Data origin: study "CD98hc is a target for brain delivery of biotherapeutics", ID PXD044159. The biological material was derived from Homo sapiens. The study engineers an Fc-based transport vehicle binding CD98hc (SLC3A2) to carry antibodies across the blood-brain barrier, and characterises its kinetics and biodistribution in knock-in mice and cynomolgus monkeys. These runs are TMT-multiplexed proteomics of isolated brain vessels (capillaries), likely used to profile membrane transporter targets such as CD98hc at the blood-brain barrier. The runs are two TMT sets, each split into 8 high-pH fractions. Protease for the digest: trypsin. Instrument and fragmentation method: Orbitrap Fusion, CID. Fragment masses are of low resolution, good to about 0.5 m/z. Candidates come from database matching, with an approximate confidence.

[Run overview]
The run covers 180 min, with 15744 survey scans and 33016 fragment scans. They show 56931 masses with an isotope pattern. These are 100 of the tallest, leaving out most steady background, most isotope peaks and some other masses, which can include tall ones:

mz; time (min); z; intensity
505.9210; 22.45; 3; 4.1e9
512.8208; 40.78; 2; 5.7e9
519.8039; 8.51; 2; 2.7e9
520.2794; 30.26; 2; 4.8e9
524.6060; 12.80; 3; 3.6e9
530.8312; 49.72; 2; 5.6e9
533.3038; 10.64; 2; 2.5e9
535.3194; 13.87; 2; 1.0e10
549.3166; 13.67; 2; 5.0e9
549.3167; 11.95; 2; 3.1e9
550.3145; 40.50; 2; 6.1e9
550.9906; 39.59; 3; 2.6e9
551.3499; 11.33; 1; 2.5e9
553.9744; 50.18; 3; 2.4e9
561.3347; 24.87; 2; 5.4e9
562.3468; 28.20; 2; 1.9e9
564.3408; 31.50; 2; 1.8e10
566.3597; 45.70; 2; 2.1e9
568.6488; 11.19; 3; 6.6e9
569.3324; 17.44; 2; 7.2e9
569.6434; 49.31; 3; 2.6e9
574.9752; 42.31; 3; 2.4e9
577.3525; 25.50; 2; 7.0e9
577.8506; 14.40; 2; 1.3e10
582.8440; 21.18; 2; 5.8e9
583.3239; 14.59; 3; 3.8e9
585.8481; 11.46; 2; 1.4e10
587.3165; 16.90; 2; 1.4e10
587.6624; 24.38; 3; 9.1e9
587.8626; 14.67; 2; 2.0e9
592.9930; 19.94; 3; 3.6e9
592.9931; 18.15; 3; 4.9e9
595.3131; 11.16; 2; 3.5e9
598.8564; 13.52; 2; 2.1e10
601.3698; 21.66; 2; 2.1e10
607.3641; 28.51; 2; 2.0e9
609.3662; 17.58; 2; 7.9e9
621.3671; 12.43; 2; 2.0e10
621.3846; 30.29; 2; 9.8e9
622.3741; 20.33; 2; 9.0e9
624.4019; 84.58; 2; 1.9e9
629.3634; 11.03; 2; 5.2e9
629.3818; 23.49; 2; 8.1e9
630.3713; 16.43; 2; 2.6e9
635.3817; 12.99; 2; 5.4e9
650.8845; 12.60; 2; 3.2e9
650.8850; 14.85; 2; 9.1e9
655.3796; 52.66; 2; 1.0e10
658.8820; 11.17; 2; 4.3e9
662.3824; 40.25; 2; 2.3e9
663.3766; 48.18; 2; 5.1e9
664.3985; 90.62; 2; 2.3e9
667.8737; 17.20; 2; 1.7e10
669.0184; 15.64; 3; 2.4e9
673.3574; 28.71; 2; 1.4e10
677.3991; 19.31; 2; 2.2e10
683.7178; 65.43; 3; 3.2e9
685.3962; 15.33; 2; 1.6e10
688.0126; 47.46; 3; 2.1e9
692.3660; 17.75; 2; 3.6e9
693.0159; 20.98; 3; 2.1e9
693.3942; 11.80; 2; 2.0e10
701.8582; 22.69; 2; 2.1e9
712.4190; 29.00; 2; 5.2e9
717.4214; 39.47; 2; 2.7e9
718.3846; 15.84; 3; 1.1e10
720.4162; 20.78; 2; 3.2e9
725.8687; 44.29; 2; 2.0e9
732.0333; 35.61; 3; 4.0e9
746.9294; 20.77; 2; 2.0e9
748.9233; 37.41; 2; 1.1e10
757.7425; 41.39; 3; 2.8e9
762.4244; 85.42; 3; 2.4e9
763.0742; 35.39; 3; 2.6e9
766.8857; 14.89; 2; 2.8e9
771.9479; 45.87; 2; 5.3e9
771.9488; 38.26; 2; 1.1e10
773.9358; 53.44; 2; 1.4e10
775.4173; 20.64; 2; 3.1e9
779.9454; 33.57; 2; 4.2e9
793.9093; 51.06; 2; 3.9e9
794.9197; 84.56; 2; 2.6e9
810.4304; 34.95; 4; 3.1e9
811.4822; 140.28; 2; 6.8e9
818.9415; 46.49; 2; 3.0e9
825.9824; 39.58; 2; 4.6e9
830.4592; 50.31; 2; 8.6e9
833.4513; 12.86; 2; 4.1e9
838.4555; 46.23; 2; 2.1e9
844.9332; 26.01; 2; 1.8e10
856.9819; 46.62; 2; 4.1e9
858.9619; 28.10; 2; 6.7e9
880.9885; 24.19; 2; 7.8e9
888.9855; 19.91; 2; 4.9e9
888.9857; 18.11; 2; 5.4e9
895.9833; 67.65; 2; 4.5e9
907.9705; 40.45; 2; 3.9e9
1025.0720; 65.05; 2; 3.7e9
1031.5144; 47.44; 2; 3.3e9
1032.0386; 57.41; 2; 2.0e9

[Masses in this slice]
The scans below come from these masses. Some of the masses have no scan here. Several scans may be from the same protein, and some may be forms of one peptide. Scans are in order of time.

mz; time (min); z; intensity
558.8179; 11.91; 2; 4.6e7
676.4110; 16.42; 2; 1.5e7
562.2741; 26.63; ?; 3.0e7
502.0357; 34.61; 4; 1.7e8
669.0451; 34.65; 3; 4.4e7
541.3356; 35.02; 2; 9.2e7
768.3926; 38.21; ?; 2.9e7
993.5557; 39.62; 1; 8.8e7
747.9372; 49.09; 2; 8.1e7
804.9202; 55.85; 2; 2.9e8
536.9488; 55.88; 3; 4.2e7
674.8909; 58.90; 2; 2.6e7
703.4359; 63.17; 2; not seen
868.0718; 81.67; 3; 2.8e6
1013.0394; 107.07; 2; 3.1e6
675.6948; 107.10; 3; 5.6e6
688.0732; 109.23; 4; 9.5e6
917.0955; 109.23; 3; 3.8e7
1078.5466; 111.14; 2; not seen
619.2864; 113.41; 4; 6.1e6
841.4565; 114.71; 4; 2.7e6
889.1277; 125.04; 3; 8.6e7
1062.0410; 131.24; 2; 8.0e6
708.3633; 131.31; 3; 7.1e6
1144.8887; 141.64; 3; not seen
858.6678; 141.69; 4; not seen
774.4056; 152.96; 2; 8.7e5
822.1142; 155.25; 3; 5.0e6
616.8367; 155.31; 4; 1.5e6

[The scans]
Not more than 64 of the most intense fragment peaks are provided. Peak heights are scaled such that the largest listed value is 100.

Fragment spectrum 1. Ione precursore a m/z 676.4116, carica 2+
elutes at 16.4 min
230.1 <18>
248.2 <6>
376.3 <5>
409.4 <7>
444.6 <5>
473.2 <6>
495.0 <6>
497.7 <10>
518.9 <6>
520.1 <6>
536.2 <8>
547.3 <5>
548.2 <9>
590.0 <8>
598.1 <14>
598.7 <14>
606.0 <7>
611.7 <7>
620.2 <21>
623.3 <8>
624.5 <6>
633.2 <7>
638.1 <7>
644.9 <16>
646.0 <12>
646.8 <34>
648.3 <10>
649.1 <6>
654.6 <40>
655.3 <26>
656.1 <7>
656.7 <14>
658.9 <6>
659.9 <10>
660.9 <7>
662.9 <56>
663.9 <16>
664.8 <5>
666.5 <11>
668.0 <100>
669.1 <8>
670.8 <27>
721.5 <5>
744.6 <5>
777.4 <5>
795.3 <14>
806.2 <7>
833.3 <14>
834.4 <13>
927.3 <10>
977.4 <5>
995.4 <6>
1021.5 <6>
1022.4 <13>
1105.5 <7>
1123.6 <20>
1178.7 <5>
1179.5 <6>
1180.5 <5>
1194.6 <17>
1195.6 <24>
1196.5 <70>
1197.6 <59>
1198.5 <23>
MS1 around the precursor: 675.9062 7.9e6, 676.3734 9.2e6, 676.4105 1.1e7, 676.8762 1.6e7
Interpreted peaks: no assignments
Match: unidentified

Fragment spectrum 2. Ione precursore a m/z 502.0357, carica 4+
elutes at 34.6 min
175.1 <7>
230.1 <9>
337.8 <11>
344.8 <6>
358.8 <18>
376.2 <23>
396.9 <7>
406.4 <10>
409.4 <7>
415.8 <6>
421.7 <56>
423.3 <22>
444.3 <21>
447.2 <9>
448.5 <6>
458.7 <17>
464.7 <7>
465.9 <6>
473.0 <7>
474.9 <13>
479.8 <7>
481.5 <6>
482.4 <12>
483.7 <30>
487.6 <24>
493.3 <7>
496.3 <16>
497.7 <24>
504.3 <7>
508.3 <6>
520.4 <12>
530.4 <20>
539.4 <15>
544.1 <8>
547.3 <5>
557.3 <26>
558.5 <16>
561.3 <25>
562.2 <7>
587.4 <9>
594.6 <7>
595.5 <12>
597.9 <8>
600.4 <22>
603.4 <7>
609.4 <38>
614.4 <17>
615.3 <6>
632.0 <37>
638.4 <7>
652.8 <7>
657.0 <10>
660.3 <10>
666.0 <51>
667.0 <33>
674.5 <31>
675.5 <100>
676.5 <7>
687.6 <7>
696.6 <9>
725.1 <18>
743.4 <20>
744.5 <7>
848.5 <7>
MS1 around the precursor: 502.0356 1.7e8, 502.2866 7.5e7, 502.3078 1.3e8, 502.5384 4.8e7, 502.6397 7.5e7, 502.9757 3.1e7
Interpreted peaks:
- 337.8: y5²⁺
- 376.2: y1
- 406.4: y6²⁺
- 421.7: y10³⁺
- 444.3: b2
- 447.2: y2
- 474.9: y7²⁺
- 483.7: y12³⁺
- 497.7: parent-H2O⁴⁺
- 504.3: y3
- 520.4: b8-H2O²⁺ or b13³⁺
- 539.4: y8²⁺ or b3-H2O
- 557.3: b3
- 561.3: y4
- 562.2: y4 isotope
- 597.9: b9²⁺
- 603.4: y9²⁺
- 614.4: b4
- 615.3: b4 isotope
- 632.0: y10²⁺
- 666.0: b10²⁺
- 674.5: y5
- 696.6: y11²⁺
- 725.1: y12²⁺
- 743.4: b5
- 744.5: b5 isotope
Match: (+229.16)-LTIGEGQQ(+0.98)HHLGGAK(+229.16) (90%); or (+229.16)-LTIGEGQ(+0.98)QHHLGGAK(+229.16) (10%)
The site of the modification is ambiguous.
Protein: Fibrinogen gamma chain (FGG, P02679)

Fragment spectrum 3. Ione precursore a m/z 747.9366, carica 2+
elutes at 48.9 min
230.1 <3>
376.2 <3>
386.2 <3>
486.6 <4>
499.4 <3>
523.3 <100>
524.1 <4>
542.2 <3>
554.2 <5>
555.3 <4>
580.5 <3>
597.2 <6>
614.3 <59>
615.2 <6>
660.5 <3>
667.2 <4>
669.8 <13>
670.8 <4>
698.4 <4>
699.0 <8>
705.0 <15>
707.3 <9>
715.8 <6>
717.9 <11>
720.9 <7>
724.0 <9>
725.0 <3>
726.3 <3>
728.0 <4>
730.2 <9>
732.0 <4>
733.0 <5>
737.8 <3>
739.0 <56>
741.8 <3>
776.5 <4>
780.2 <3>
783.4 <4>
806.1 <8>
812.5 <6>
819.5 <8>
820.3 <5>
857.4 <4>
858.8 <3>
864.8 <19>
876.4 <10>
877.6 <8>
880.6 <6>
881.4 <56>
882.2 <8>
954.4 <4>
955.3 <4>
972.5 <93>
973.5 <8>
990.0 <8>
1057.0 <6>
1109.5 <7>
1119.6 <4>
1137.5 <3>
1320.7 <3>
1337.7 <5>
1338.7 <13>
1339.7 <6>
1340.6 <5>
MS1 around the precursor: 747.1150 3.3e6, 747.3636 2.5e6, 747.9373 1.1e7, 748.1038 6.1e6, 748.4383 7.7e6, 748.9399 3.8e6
Interpreted peaks:
- 376.2: y1
- 386.2: b1
- 499.4: b2
- 523.3: y2
- 524.1: y2 isotope
- 597.2: b3-NH3
- 614.3: b3
- 615.2: b3 isotope
- 739.0: parent-H2O²⁺
- 857.4: b6
- 881.4: y6
- 882.2: y6 isotope
- 954.4: b7-H2O
- 972.5: b7
- 973.5: b7 isotope
- 1109.5: y8
- 1119.6: b8
Match: (+229.16)-RLDGSVDFK(+229.16) (98%)
Protein: Fibrinogen gamma chain (FGG, P02679)

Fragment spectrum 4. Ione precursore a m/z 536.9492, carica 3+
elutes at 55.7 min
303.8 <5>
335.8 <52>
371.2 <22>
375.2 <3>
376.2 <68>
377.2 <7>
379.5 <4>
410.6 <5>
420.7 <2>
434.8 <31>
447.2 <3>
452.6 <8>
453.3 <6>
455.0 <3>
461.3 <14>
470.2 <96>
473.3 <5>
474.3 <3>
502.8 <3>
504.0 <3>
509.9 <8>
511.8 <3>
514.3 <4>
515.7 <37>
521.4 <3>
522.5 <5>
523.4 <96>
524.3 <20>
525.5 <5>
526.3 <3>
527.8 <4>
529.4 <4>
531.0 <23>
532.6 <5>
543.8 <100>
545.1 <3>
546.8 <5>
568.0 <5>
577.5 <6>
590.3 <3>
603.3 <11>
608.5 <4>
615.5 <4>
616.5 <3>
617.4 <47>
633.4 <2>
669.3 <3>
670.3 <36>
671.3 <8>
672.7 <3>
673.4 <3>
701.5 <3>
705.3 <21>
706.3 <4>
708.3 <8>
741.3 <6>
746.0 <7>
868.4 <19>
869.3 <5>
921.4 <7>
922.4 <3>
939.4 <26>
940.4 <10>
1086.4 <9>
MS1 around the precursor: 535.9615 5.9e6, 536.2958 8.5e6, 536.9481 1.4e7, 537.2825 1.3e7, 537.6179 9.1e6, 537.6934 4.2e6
Interpreted peaks:
- 335.8: y3²⁺
- 371.2: y4²⁺
- 376.2: y1
- 377.2: y1 isotope
- 434.8: b6²⁺
- 452.6: y5²⁺
- 461.3: b7-H2O²⁺
- 470.2: b7²⁺
- 523.4: y2
- 524.3: y2 isotope
- 531.0: parent-H2O³⁺
- 543.8: b8²⁺
- 590.3: b4
- 617.4: b9²⁺
- 670.3: y3
- 671.3: y3 isotope
- 705.3: b5
- 706.3: b5 isotope
- 741.3: y4
- 868.4: b6
- 869.3: b6 isotope
- 921.4: b7-H2O
- 922.4: b7-H2O isotope
- 939.4: b7
- 940.4: b7 isotope
- 1086.4: b8
Match: (+229.16)-TSTADYAM(+15.99)FK(+229.16) (99%)
Protein: Fibrinogen gamma chain (FGG, P02679)

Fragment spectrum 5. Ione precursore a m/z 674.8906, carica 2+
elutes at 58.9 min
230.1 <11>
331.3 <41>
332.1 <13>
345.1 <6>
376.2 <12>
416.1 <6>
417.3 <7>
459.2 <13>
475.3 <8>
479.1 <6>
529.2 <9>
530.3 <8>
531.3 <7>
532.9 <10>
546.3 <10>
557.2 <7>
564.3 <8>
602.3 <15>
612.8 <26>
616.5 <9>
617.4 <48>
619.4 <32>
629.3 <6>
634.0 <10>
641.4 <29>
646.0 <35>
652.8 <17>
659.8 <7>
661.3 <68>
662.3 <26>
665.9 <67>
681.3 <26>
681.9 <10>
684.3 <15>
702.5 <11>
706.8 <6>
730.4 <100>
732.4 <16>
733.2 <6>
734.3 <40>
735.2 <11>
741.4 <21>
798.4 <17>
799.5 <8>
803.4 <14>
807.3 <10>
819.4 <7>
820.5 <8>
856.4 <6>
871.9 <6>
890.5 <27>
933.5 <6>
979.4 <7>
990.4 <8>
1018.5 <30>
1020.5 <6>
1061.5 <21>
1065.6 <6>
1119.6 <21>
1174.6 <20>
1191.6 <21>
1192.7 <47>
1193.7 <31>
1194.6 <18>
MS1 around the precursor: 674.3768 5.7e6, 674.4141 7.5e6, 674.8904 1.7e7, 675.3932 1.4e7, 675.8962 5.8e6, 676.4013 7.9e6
Interpreted peaks:
- 331.3: b1
- 459.2: b2
- 529.2: b3-NH3
- 546.3: b3
- 602.3: y5-NH3
- 617.4: b4
- 619.4: y5
- 665.9: parent-H2O²⁺
- 730.4: b5
- 732.4: y6
- 733.2: y6 isotope
- 803.4: y7
- 890.5: y8
- 990.4: b7
- 1018.5: y9
- 1061.5: b8
- 1174.6: b9
Match: (+229.16)-TQSAIPYALR (99%)
Protein: Fibrinogen gamma chain (FGG, P02679)

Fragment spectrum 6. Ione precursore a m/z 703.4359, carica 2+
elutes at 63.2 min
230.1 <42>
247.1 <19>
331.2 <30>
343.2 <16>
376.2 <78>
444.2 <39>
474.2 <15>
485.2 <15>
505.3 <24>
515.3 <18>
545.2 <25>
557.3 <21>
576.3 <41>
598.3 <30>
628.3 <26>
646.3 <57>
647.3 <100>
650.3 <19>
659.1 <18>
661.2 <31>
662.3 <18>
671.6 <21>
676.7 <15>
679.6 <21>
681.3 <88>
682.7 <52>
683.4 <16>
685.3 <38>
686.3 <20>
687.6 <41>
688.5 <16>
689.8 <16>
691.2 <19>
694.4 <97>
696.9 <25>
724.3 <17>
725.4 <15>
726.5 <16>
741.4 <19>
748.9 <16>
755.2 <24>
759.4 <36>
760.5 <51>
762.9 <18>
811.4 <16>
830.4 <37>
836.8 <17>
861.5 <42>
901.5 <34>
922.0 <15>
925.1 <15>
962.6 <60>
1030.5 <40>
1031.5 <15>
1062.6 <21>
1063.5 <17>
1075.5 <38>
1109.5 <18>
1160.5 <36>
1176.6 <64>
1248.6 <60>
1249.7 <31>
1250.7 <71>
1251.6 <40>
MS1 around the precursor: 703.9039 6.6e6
Interpreted peaks:
- 331.2: b1
- 376.2: y1
- 444.2: b2
- 505.3: y2
- 545.2: b3
- 576.3: y3
- 628.3: b4-H2O
- 646.3: b4
- 647.3: y4
- 694.4: parent-H2O²⁺
- 741.4: b5-H2O
- 759.4: b5
- 760.5: y5
- 830.4: b6
- 861.5: y6
- 901.5: b7
- 962.6: y7
- 1030.5: b8
- 1031.5: b8 isotope
- 1075.5: y8
Match: (+229.16)-TLTTIAAEK(+229.16) (99%)
Protein: Stomatin (STOM, P27105)

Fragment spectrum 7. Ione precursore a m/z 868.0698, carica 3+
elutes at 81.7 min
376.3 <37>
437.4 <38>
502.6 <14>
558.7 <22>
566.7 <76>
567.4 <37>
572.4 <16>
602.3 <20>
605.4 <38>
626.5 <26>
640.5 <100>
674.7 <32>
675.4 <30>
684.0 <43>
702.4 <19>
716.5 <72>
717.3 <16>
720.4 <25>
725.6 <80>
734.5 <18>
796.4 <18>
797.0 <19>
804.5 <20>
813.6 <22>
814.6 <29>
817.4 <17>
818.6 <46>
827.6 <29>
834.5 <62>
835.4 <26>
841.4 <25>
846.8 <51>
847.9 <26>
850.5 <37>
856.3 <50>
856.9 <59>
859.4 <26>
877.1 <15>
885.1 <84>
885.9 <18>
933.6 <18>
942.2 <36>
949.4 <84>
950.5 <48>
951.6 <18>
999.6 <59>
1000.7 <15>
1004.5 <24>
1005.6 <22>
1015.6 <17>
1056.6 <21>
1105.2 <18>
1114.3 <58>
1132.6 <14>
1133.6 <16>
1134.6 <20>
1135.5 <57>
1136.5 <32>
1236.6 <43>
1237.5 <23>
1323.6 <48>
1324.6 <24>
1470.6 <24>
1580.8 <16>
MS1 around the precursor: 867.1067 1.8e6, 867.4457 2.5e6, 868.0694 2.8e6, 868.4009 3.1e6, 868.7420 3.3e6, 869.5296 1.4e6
Interpreted peaks:
- 376.3: y1
- 437.4: b6²⁺
- 566.7: b8²⁺
- 605.4: y3
- 640.5: b9²⁺
- 684.0: b10²⁺
- 702.4: b4
- 720.4: y4
- 734.5: b11²⁺
- 817.4: y5-NH3
- 818.6: b12-H2O²⁺
- 827.6: b12²⁺
- 834.5: y5
- 835.4: y5 isotope
- 885.1: b13²⁺
- 942.2: b14²⁺
- 949.4: y6
- 950.5: y6 isotope
- 999.6: b15²⁺
- 1004.5: b7
- 1056.6: b16²⁺
- 1114.3: b17²⁺
- 1132.6: b8
- 1135.5: y7
- 1136.5: y7 isotope
- 1236.6: y8
- 1237.5: y8 isotope
- 1323.6: y9
- 1324.6: y9 isotope
- 1470.6: y10
Match: (+229.16)-FTSHNGMQFSTWDNDNDK(+229.16) (99%)
Protein: Fibrinogen gamma chain (FGG, P02679)

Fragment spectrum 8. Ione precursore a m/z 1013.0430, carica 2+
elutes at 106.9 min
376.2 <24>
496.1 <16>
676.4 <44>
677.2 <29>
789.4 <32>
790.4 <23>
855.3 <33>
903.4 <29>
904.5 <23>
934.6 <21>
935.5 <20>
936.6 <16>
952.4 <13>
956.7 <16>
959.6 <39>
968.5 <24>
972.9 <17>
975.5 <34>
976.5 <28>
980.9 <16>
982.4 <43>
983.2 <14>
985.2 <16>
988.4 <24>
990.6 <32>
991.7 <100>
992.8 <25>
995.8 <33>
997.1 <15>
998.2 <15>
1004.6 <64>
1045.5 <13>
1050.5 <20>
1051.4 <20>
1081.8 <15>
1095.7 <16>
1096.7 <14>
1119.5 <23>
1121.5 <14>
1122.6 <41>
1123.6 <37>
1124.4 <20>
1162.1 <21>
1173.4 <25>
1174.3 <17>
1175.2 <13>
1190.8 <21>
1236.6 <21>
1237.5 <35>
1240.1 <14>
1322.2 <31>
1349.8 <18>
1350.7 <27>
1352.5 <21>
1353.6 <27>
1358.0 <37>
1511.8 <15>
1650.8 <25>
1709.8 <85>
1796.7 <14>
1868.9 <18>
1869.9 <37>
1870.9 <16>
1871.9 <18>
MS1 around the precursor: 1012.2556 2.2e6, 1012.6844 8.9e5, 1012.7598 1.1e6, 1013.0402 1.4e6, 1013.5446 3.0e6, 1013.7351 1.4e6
Interpreted peaks:
- 376.2: y1
- 676.4: y4
- 789.4: y5
- 855.3: y13²⁺
- 903.4: b7
- 975.5: y6
- 1050.5: b8
- 1122.6: y7
- 1236.6: b9
- 1349.8: b10
Match: (+229.16)-SPTGTTEFWLGNEK(+229.16) (99%)
Protein: Fibrinogen gamma chain (FGG, P02679)

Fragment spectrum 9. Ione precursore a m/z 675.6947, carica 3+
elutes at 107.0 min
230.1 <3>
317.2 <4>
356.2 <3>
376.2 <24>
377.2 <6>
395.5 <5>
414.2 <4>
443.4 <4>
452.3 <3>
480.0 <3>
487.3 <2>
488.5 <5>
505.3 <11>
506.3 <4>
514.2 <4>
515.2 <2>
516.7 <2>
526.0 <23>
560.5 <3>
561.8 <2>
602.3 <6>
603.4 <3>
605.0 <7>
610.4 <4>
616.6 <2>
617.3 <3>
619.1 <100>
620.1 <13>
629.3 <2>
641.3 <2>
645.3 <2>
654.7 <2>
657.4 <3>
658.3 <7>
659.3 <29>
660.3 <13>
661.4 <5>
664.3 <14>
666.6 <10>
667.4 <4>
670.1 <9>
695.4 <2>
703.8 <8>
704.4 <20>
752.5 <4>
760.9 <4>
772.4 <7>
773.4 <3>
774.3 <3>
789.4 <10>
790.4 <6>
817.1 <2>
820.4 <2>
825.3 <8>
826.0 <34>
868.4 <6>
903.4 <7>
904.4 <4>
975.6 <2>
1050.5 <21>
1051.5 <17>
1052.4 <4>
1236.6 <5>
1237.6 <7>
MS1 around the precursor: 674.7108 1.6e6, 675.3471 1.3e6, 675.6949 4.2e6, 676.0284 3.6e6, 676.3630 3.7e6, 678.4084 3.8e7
The same neutral mass as scan 8, in a different charge state and at about the same time. Recurring here: scan 8's b7, b8, b9, y1, y5 and y6.
Interpreted peaks:
- 317.2: b1
- 376.2: y1
- 377.2: y1 isotope
- 414.2: b2
- 452.3: b7²⁺
- 505.3: y2
- 506.3: y2 isotope
- 526.0: b8²⁺
- 561.8: y7²⁺
- 602.3: y3-NH3
- 603.4: y3-NH3 isotope
- 619.1: b9²⁺
- 658.3: y4-H2O
- 659.3: y4-NH3
- 660.3: y4-NH3 isotope
- 666.6: b10-H2O²⁺
- 760.9: b12²⁺
- 772.4: y5-NH3
- 773.4: y5-NH3 isotope
- 789.4: y5
- 790.4: y5 isotope
- 825.3: b13²⁺
- 903.4: b7
- 904.4: b7 isotope
- 975.6: y6
- 1050.5: b8
- 1051.5: b8 isotope
- 1236.6: b9
Match: (+229.16)-SPTGTTEFWLGNEK(+229.16) (99%)
Protein: Fibrinogen gamma chain (FGG, P02679)

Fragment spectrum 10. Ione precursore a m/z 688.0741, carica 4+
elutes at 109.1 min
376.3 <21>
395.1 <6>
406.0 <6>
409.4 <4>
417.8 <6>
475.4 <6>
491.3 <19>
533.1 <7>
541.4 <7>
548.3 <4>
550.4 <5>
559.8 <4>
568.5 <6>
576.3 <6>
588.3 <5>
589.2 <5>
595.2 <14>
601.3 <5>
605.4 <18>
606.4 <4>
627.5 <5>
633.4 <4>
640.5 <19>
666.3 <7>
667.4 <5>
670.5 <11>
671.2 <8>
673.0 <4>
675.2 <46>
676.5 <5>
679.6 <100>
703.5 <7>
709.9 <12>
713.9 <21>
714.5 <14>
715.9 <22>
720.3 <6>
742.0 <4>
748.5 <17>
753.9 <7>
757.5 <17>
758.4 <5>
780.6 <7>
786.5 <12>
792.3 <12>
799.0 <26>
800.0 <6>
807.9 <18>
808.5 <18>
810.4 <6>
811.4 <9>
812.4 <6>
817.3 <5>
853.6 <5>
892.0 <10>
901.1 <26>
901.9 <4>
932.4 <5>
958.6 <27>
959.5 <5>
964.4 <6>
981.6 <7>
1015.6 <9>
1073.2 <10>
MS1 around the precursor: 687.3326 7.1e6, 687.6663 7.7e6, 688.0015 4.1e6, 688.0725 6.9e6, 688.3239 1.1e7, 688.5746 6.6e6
Relative to scan 7, the neutral mass is about 147.08 Da heavier. Shared peaks include that scan's y1, y3 and y4. Shifted by that mass, divided by the ion's charge: scan 7's b8²⁺ to 640.5 (b9²⁺ here), b9²⁺ to 713.9 (b10²⁺ here), b10²⁺ to 757.5 (b11²⁺ here), b11²⁺ to 807.9 (b12²⁺ here), b12²⁺ to 901.1 (b13²⁺ here).
Interpreted peaks:
- 376.3: y1
- 491.3: y2
- 605.4: y3
- 606.4: y3 isotope
- 640.5: b9²⁺
- 713.9: b10²⁺
- 720.3: y4
- 748.5: b11-H2O²⁺
- 757.5: b11²⁺
- 799.0: b12-H2O²⁺
- 807.9: b12²⁺
- 892.0: b13-H2O²⁺
- 901.1: b13²⁺
- 958.6: b14²⁺
- 1015.6: b15²⁺
- 1073.2: b16²⁺
Match: (+229.16)-FFTSHNGMQFSTWDNDNDK(+229.16) (99%)
Protein: Fibrinogen gamma chain (FGG, P02679)

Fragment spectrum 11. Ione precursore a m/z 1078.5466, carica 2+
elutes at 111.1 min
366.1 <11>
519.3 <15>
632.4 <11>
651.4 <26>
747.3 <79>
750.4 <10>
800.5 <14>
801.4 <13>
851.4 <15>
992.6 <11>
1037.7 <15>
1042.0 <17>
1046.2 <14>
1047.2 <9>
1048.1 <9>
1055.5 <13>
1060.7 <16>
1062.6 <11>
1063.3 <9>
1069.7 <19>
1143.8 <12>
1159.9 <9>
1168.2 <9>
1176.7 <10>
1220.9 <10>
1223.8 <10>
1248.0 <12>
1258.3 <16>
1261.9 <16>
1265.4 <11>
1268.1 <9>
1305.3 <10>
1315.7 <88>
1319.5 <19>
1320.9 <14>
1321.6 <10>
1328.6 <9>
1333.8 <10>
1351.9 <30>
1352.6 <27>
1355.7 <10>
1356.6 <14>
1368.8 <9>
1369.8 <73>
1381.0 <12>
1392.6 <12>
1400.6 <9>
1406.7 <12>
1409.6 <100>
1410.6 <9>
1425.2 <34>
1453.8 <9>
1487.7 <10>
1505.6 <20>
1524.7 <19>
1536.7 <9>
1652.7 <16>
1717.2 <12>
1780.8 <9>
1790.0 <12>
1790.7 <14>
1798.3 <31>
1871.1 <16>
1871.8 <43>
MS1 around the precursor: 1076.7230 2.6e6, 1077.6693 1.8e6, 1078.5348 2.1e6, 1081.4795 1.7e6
Interpreted peaks:
- 519.3: b2
- 632.4: b3
- 651.4: y3
- 747.3: b4
- 750.4: y4
- 851.4: y5
- 1069.7: parent-H2O²⁺
- 1352.6: y10
- 1392.6: y11-NH3
- 1406.7: b11
- 1409.6: y11
- 1410.6: y11 isotope
- 1487.7: b12-H2O
- 1505.6: b12
- 1524.7: y12
- 1652.7: b13
- 1780.8: b14
Match: (+229.16)-C(+57.02)EIDGSGNGWTVFQK(+229.16) (99%)
Protein: Fibrinogen gamma chain (FGG, P02679)

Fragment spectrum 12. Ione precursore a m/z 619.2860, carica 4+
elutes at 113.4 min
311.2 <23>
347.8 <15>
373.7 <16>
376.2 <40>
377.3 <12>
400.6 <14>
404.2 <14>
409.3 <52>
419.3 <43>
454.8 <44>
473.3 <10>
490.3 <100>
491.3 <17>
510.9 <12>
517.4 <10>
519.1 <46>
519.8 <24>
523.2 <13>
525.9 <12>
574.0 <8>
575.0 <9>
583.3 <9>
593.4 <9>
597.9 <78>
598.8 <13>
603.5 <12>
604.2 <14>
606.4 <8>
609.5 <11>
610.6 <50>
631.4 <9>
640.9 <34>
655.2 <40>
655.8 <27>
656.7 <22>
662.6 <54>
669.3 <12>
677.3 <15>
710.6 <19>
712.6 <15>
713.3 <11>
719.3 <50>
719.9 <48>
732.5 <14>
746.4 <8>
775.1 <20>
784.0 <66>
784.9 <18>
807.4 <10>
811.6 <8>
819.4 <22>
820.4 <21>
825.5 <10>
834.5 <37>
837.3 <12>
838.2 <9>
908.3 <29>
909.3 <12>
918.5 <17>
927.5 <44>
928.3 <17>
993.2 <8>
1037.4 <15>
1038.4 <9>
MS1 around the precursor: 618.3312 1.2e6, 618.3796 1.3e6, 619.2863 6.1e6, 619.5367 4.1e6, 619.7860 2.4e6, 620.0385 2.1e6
Interpreted peaks:
- 311.2: y3²⁺
- 376.2: y1
- 473.3: y2-NH3
- 490.3: y2
- 491.3: y2 isotope
- 525.9: y6²⁺
- 583.3: b8²⁺
- 597.9: y8²⁺
- 604.2: y3-NH3
- 640.9: b9²⁺
- 655.2: y9²⁺
- 669.3: b10²⁺
- 677.3: b4
- 719.3: y10²⁺
- 732.5: b12-H2O²⁺
- 784.0: y11²⁺
- 807.4: y4
- 819.4: y12²⁺ or b5-H2O
- 834.5: b13²⁺
- 837.3: b5
- 908.3: b6
- 909.3: b6 isotope
- 918.5: b14-H2O²⁺
- 927.5: b14²⁺
- 993.2: b15²⁺ or y5
- 1037.4: b7
- 1038.4: b7 isotope
Match: (+229.16)-FEGNC(+57.02)AEQDGSGWWMNK(+229.16) (99%)
Protein: Fibrinogen gamma chain (FGG, P02679)

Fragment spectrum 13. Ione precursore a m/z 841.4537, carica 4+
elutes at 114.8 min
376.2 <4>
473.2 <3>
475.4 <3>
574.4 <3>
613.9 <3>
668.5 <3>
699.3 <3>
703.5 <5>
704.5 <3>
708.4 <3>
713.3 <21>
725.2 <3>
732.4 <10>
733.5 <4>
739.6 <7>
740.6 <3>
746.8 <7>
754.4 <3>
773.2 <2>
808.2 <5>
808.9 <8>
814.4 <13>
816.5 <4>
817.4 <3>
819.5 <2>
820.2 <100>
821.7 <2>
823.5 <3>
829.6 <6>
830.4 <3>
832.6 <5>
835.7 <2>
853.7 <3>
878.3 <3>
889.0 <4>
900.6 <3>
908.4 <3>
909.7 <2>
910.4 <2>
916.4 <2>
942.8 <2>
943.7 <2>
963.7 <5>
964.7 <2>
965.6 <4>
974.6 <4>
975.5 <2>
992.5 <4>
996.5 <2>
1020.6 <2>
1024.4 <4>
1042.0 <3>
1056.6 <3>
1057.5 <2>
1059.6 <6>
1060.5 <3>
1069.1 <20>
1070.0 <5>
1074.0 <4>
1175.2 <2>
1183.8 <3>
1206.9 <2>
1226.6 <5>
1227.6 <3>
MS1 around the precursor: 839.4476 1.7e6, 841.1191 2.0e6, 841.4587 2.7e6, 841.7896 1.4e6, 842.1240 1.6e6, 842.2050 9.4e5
Interpreted peaks:
- 376.2: y1
- 473.2: y2
- 668.5: b4
- 699.3: y4
- 713.3: y18³⁺
- 739.6: b5
- 740.6: b5 isotope
- 1020.6: y17²⁺
- 1069.1: y18²⁺
- 1226.6: b10
- 1227.6: b10 isotope
Match: (+229.16)-VILLAVTGETPGGPNEHPATLDDHPEPK(+229.16) (99%)
Protein: FYVE, RhoGEF and PH domain-containing protein 4 (FGD4, Q96M96)

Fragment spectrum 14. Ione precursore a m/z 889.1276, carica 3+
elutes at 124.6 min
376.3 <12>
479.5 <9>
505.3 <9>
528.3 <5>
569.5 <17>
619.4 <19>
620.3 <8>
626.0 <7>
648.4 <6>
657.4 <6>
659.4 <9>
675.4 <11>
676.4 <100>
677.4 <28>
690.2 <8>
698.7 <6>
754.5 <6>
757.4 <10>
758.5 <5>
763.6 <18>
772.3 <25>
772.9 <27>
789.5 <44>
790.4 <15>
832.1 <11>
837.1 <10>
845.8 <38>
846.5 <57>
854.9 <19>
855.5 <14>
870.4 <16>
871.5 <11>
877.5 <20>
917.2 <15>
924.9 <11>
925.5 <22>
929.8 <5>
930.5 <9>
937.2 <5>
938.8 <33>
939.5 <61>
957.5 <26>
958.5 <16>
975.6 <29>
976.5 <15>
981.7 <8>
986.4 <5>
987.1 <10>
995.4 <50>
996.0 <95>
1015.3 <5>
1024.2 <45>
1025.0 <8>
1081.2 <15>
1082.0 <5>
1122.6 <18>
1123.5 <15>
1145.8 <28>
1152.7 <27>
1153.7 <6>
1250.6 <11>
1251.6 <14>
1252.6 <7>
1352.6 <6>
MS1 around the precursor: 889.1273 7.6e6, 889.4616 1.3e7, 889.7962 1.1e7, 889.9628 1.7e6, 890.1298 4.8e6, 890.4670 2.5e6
Relative to scan 8, the neutral mass is about 640.29 Da heavier. Recurring here: scan 8's y1, y4, y5, y6, y7 and y13²⁺.
Interpreted peaks:
- 376.3: y1
- 479.5: b7²⁺
- 505.3: y2
- 619.4: y3
- 648.4: b11-H2O²⁺
- 657.4: b11²⁺
- 659.4: y4-NH3
- 676.4: y4
- 677.4: y4 isotope
- 757.4: b5
- 758.5: b5 isotope
- 763.6: b13-H2O²⁺
- 772.3: b13²⁺
- 789.5: y5
- 790.4: y5 isotope
- 837.1: b14-H2O²⁺
- 845.8: b14²⁺
- 854.9: y13²⁺
- 870.4: b6
- 871.5: b6 isotope
- 938.8: b15²⁺
- 957.5: b7
- 958.5: b7 isotope
- 975.6: y6
- 976.5: y6 isotope
- 995.4: b16²⁺
- 1024.2: b17²⁺
- 1081.2: b18²⁺
- 1122.6: y7
- 1123.5: y7 isotope
- 1145.8: b19²⁺
- 1251.6: y8
- 1252.6: y8 isotope
- 1352.6: y9
Match: (+229.16)-EGFGHLSPTGTTEFWLGNEK(+229.16) (99%)
Protein: Fibrinogen gamma chain (FGG, P02679)

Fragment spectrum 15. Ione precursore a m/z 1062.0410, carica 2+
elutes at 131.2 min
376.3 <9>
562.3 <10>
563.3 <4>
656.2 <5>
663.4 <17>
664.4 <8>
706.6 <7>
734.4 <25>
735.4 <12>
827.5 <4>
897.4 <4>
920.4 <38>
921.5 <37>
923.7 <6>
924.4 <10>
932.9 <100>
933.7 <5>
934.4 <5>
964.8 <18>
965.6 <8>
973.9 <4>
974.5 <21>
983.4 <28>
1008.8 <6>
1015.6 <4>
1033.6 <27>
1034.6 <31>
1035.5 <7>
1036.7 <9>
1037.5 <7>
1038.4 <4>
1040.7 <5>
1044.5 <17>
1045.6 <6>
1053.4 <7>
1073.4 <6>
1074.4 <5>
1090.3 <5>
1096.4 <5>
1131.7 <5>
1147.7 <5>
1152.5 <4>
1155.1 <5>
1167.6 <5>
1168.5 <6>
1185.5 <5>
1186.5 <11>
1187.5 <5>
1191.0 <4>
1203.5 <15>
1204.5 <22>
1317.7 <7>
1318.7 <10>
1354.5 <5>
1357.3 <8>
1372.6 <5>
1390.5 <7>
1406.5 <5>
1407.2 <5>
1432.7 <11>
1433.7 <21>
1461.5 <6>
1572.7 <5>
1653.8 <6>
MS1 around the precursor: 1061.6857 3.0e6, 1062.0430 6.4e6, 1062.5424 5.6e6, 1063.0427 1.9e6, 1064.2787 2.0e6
Interpreted peaks:
- 376.3: y1
- 562.3: y2
- 563.3: y2 isotope
- 663.4: y3
- 664.4: y3 isotope
- 734.4: y4
- 735.4: y4 isotope
- 920.4: y5
- 932.9: y14²⁺
- 974.5: y15-H2O²⁺ or y15-NH3²⁺
- 983.4: y15²⁺
- 1015.6: y6-H2O
- 1033.6: y6
- 1073.4: b11-NH3
- 1074.4: b11-NH3 isotope
- 1090.3: b11
- 1185.5: b12-H2O
- 1186.5: b12-NH3
- 1187.5: b12-NH3 isotope
- 1203.5: b12
- 1317.7: y9
- 1372.6: b13-NH3
- 1432.7: y10
Match: ASTPNGYDNGIIWATWK(+229.16) (99%)
Protein: Fibrinogen gamma chain (FGG, P02679)

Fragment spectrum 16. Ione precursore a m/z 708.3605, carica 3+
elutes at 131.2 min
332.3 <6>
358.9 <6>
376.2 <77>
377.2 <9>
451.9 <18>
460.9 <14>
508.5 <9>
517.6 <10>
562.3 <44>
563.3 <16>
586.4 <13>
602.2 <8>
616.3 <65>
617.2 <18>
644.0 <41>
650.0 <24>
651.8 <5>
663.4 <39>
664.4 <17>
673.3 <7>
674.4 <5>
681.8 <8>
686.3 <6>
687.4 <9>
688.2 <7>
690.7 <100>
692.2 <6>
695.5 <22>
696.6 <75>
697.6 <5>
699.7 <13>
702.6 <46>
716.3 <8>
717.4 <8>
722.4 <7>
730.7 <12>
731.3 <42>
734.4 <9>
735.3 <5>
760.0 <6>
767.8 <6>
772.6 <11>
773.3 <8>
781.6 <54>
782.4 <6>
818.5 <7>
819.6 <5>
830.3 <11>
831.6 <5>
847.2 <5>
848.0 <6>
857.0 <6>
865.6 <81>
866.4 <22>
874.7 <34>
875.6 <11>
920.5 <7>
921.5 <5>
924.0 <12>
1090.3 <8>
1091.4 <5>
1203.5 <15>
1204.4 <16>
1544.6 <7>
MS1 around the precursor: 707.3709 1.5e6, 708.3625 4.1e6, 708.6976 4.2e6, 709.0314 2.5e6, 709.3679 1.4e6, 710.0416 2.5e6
The same neutral mass as scan 15, at another charge and at about the same time. Recurring here: scan 15's b11, b12, y1, y2, y3, y4 and y5.
Interpreted peaks:
- 332.3: y3²⁺
- 376.2: y1
- 377.2: y1 isotope
- 451.9: b9-H2O²⁺ or y5-H2O²⁺
- 460.9: b9²⁺ or y5²⁺
- 517.6: y6²⁺
- 562.3: y2
- 563.3: y2 isotope
- 602.2: b12²⁺ or y8²⁺
- 663.4: y3
- 664.4: y3 isotope
- 673.3: b7-H2O
- 686.3: b13-H2O²⁺
- 695.5: b13²⁺
- 702.6: parent-H2O³⁺
- 716.3: y4-H2O
- 731.3: b14²⁺
- 734.4: y4
- 735.3: y4 isotope
- 772.6: b15-H2O²⁺
- 781.6: b15²⁺
- 865.6: b16-H2O²⁺
- 874.7: b16²⁺
- 920.5: y5
- 921.5: y5 isotope
- 1090.3: b11
- 1091.4: b11 isotope
- 1203.5: b12
- 1544.6: b15-NH3
Match: ASTPNGYDNGIIWATWK(+229.16) (85%)
Protein: Fibrinogen gamma chain (FGG, P02679)

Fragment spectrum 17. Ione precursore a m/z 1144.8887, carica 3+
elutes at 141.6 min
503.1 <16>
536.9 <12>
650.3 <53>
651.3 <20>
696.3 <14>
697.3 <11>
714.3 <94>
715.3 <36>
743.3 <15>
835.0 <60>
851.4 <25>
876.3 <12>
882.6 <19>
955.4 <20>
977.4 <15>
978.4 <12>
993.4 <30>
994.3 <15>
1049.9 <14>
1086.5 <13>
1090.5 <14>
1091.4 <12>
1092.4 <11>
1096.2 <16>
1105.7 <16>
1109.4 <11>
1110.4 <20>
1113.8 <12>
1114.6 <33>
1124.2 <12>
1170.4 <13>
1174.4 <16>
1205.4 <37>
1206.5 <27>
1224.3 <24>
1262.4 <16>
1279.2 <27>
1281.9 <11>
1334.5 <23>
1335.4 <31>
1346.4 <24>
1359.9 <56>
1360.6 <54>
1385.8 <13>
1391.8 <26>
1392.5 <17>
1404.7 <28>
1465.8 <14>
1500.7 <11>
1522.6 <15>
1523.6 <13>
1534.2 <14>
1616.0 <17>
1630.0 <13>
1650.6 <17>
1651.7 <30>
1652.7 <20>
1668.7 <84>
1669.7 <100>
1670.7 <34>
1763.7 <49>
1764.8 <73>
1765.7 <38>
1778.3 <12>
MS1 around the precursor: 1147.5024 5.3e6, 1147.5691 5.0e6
Interpreted peaks:
- 503.1: b3
- 650.3: b4
- 651.3: b4 isotope
- 696.3: y6-H2O or b11²⁺
- 714.3: y6
- 715.3: y6 isotope
- 743.3: y13²⁺ or y20³⁺
- 835.0: y15²⁺
- 851.4: y7
- 876.3: b6
- 882.6: b14²⁺
- 977.4: b7
- 993.4: y9
- 994.3: y9 isotope
- 1049.9: y19²⁺
- 1090.5: b8
- 1114.6: y20²⁺
- 1205.4: b9
- 1206.5: b9 isotope
- 1279.2: y23²⁺
- 1334.5: b10 or y24-H2O²⁺
- 1359.9: b23²⁺
- 1392.5: y25²⁺
- 1465.8: y26²⁺
- 1630.0: b28²⁺
- 1650.6: b13
- 1651.7: y15-H2O
- 1652.7: y15-H2O isotope
- 1669.7: y15
- 1670.7: y15 isotope
- 1763.7: b14
Match: (+229.16)-AAMFPETLDEGMQIPSTQ(+0.98)FDAAHPTNVQR (25%); or (+229.16)-AAMFPETLDEGMQIPSTQFDAAHPTN(+0.98)VQR (20%); or (+229.16)-AAMFPETLDEGMQIPSTQFDAAHPTNVQR isolated at M+1 (15%); or (+229.16)-AAMFPETLDEGMQIPSTQFDAAHPTNVQ(+0.98)R (15%)
Protein: Catenin beta-1 (CTNNB1, P35222), if the peptide is right

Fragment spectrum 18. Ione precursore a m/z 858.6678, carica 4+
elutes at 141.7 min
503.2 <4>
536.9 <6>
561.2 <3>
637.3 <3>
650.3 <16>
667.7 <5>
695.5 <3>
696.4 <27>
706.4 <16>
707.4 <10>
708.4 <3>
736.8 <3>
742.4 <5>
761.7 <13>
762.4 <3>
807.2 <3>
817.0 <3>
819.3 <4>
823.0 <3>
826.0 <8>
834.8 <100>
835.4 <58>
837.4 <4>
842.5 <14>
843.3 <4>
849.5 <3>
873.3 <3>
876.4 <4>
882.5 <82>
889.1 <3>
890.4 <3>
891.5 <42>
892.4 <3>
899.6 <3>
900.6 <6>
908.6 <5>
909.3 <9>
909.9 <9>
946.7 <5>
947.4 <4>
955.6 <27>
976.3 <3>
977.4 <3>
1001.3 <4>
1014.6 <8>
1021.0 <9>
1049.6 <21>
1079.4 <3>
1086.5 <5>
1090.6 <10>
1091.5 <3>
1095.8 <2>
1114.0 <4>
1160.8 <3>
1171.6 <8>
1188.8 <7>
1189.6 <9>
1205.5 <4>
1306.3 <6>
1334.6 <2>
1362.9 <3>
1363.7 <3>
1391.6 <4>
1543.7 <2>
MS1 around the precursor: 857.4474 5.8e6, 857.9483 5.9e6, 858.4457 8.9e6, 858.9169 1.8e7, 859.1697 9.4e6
Interpreted peaks:
- 503.2: b3
- 650.3: b4
- 696.4: y6-H2O or b11²⁺
- 826.0: y15-H2O²⁺ or b13²⁺
- 834.8: y15²⁺
- 876.4: b6
- 882.5: b14²⁺
- 891.5: y16²⁺
- 955.6: y17²⁺
- 1021.0: y18²⁺ or y27³⁺
- 1049.6: y19²⁺
- 1090.6: b8
- 1114.0: y20²⁺
- 1171.6: y21²⁺
- 1205.5: b9
Match: (+229.16)-AAMFPETLDEGMQIPSTQFDAAHPTNVQR (90%)
Protein: Catenin beta-1 (CTNNB1, P35222)

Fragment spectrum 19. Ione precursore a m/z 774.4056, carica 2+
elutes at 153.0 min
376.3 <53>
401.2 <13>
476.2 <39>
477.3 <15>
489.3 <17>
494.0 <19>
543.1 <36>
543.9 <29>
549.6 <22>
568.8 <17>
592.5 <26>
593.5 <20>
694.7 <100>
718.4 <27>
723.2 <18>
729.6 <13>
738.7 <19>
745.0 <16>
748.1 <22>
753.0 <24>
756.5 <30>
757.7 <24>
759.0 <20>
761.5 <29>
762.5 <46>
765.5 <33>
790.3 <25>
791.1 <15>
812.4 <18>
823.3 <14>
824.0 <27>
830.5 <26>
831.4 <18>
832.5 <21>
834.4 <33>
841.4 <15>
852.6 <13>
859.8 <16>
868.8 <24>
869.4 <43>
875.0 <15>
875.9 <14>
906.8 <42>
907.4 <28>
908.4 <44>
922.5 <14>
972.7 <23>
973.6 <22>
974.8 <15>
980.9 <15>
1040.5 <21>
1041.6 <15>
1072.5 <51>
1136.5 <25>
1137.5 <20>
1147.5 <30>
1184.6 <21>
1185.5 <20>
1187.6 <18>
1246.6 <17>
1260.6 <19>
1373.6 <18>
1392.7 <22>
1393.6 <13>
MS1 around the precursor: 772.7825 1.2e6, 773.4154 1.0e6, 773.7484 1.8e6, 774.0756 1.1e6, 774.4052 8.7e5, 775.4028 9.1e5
Interpreted peaks:
- 401.2: y3
- 476.2: b2
- 477.3: b2 isotope
- 718.4: b4
- 756.5: y6-NH3
- 765.5: parent-H2O²⁺
- 830.5: y7
- 831.4: y7 isotope
- 832.5: b6
- 1072.5: y9
- 1147.5: b8
- 1187.6: y10
- 1260.6: b9
- 1373.6: b10
Match: (+229.16)-MDLEGGWELLR (99%)
Protein: Maestro heat-like repeat-containing protein family member 1 (MROH1, Q8NDA8)

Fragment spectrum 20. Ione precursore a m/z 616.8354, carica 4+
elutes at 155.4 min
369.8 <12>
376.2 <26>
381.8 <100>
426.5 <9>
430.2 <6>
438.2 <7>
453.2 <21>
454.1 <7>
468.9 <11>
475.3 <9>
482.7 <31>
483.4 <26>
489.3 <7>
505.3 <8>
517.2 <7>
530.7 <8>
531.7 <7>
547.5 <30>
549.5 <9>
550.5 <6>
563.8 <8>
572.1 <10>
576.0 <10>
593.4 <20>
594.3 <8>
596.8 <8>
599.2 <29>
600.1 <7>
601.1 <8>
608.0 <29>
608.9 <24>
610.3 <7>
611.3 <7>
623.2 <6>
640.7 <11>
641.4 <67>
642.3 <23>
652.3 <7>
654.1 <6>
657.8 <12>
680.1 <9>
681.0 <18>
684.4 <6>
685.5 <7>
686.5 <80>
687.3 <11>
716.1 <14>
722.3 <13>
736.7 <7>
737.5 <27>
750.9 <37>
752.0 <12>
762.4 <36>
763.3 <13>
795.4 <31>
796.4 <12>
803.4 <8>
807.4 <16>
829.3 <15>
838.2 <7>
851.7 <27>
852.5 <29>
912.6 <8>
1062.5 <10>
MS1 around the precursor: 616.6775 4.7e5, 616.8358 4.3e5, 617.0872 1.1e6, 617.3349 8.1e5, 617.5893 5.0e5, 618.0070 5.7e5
Interpreted peaks:
- 376.2: y1
- 381.8: y4²⁺
- 438.2: y5²⁺
- 453.2: b3-H2O
- 454.1: b3-H2O isotope
- 505.3: y2
- 547.5: b9²⁺
- 576.0: b10²⁺
- 593.4: y7²⁺
- 640.7: b11²⁺
- 641.4: b5
- 642.3: b5 isotope
- 657.8: y8²⁺
- 686.5: y9²⁺
- 750.9: y10²⁺
- 762.4: y4
- 763.3: y4 isotope
- 795.4: b13²⁺
- 807.4: y11²⁺
- 851.7: b7
- 912.6: y13²⁺
Match: (+229.16)-AIGAVPLIQ(+0.98)GEYM(+15.99)IPC(+57.02)EK(+229.16) (95%)
Protein: Cathepsin D (CTSD, P07339)

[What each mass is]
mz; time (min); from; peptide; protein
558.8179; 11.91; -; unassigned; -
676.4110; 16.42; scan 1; unassigned; -
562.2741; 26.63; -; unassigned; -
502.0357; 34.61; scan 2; (+229.16)-LTIGEGQQ(+0.98)HHLGGAK(+229.16) (site uncertain); FGG
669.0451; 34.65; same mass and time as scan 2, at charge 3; (+229.16)-LTIGEGQQ(+0.98)HHLGGAK(+229.16) (site uncertain); FGG
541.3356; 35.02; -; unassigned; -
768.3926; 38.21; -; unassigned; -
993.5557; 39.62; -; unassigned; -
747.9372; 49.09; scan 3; (+229.16)-RLDGSVDFK(+229.16); FGG
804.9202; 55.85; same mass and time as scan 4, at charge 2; (+229.16)-TSTADYAM(+15.99)FK(+229.16); FGG
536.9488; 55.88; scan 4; (+229.16)-TSTADYAM(+15.99)FK(+229.16); FGG
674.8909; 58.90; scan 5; (+229.16)-TQSAIPYALR; FGG
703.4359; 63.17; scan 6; (+229.16)-TLTTIAAEK(+229.16); STOM
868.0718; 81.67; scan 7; (+229.16)-FTSHNGMQFSTWDNDNDK(+229.16); FGG
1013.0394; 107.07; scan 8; (+229.16)-SPTGTTEFWLGNEK(+229.16); FGG
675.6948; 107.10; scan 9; (+229.16)-SPTGTTEFWLGNEK(+229.16); FGG
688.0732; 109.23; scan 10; (+229.16)-FFTSHNGMQFSTWDNDNDK(+229.16); FGG
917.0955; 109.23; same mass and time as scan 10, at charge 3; (+229.16)-FFTSHNGMQFSTWDNDNDK(+229.16); FGG
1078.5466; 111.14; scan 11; (+229.16)-C(+57.02)EIDGSGNGWTVFQK(+229.16); FGG
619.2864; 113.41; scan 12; (+229.16)-FEGNC(+57.02)AEQDGSGWWMNK(+229.16); FGG
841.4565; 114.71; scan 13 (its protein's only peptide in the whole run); (+229.16)-VILLAVTGETPGGPNEHPATLDDHPEPK(+229.16); FGD4 (rests on one peptide)
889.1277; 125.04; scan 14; (+229.16)-EGFGHLSPTGTTEFWLGNEK(+229.16); FGG
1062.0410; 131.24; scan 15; ASTPNGYDNGIIWATWK(+229.16); FGG
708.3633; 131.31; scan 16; ASTPNGYDNGIIWATWK(+229.16); FGG
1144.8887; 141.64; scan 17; (+229.16)-AAMFPETLDEGMQIPSTQ(+0.98)FDAAHPTNVQR (only a guess); CTNNB1, if the peptide is right
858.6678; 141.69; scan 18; (+229.16)-AAMFPETLDEGMQIPSTQFDAAHPTNVQR; CTNNB1
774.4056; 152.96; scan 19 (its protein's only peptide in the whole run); (+229.16)-MDLEGGWELLR; MROH1 (rests on one peptide)
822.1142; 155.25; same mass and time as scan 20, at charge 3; (+229.16)-AIGAVPLIQ(+0.98)GEYM(+15.99)IPC(+57.02)EK(+229.16); CTSD
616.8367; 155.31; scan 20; (+229.16)-AIGAVPLIQ(+0.98)GEYM(+15.99)IPC(+57.02)EK(+229.16); CTSD

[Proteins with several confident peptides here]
- Scans 2, 3, 4, 5, 7, 8, 9, 10, 11, 12, 14, 15 and 16: 11 peptides of Fibrinogen gamma chain (FGG, P02679). These scans cover residues 208-231, 239-258, 264-273, 283-292, 329-364, 383-399 and 418-432 of its 453 residues.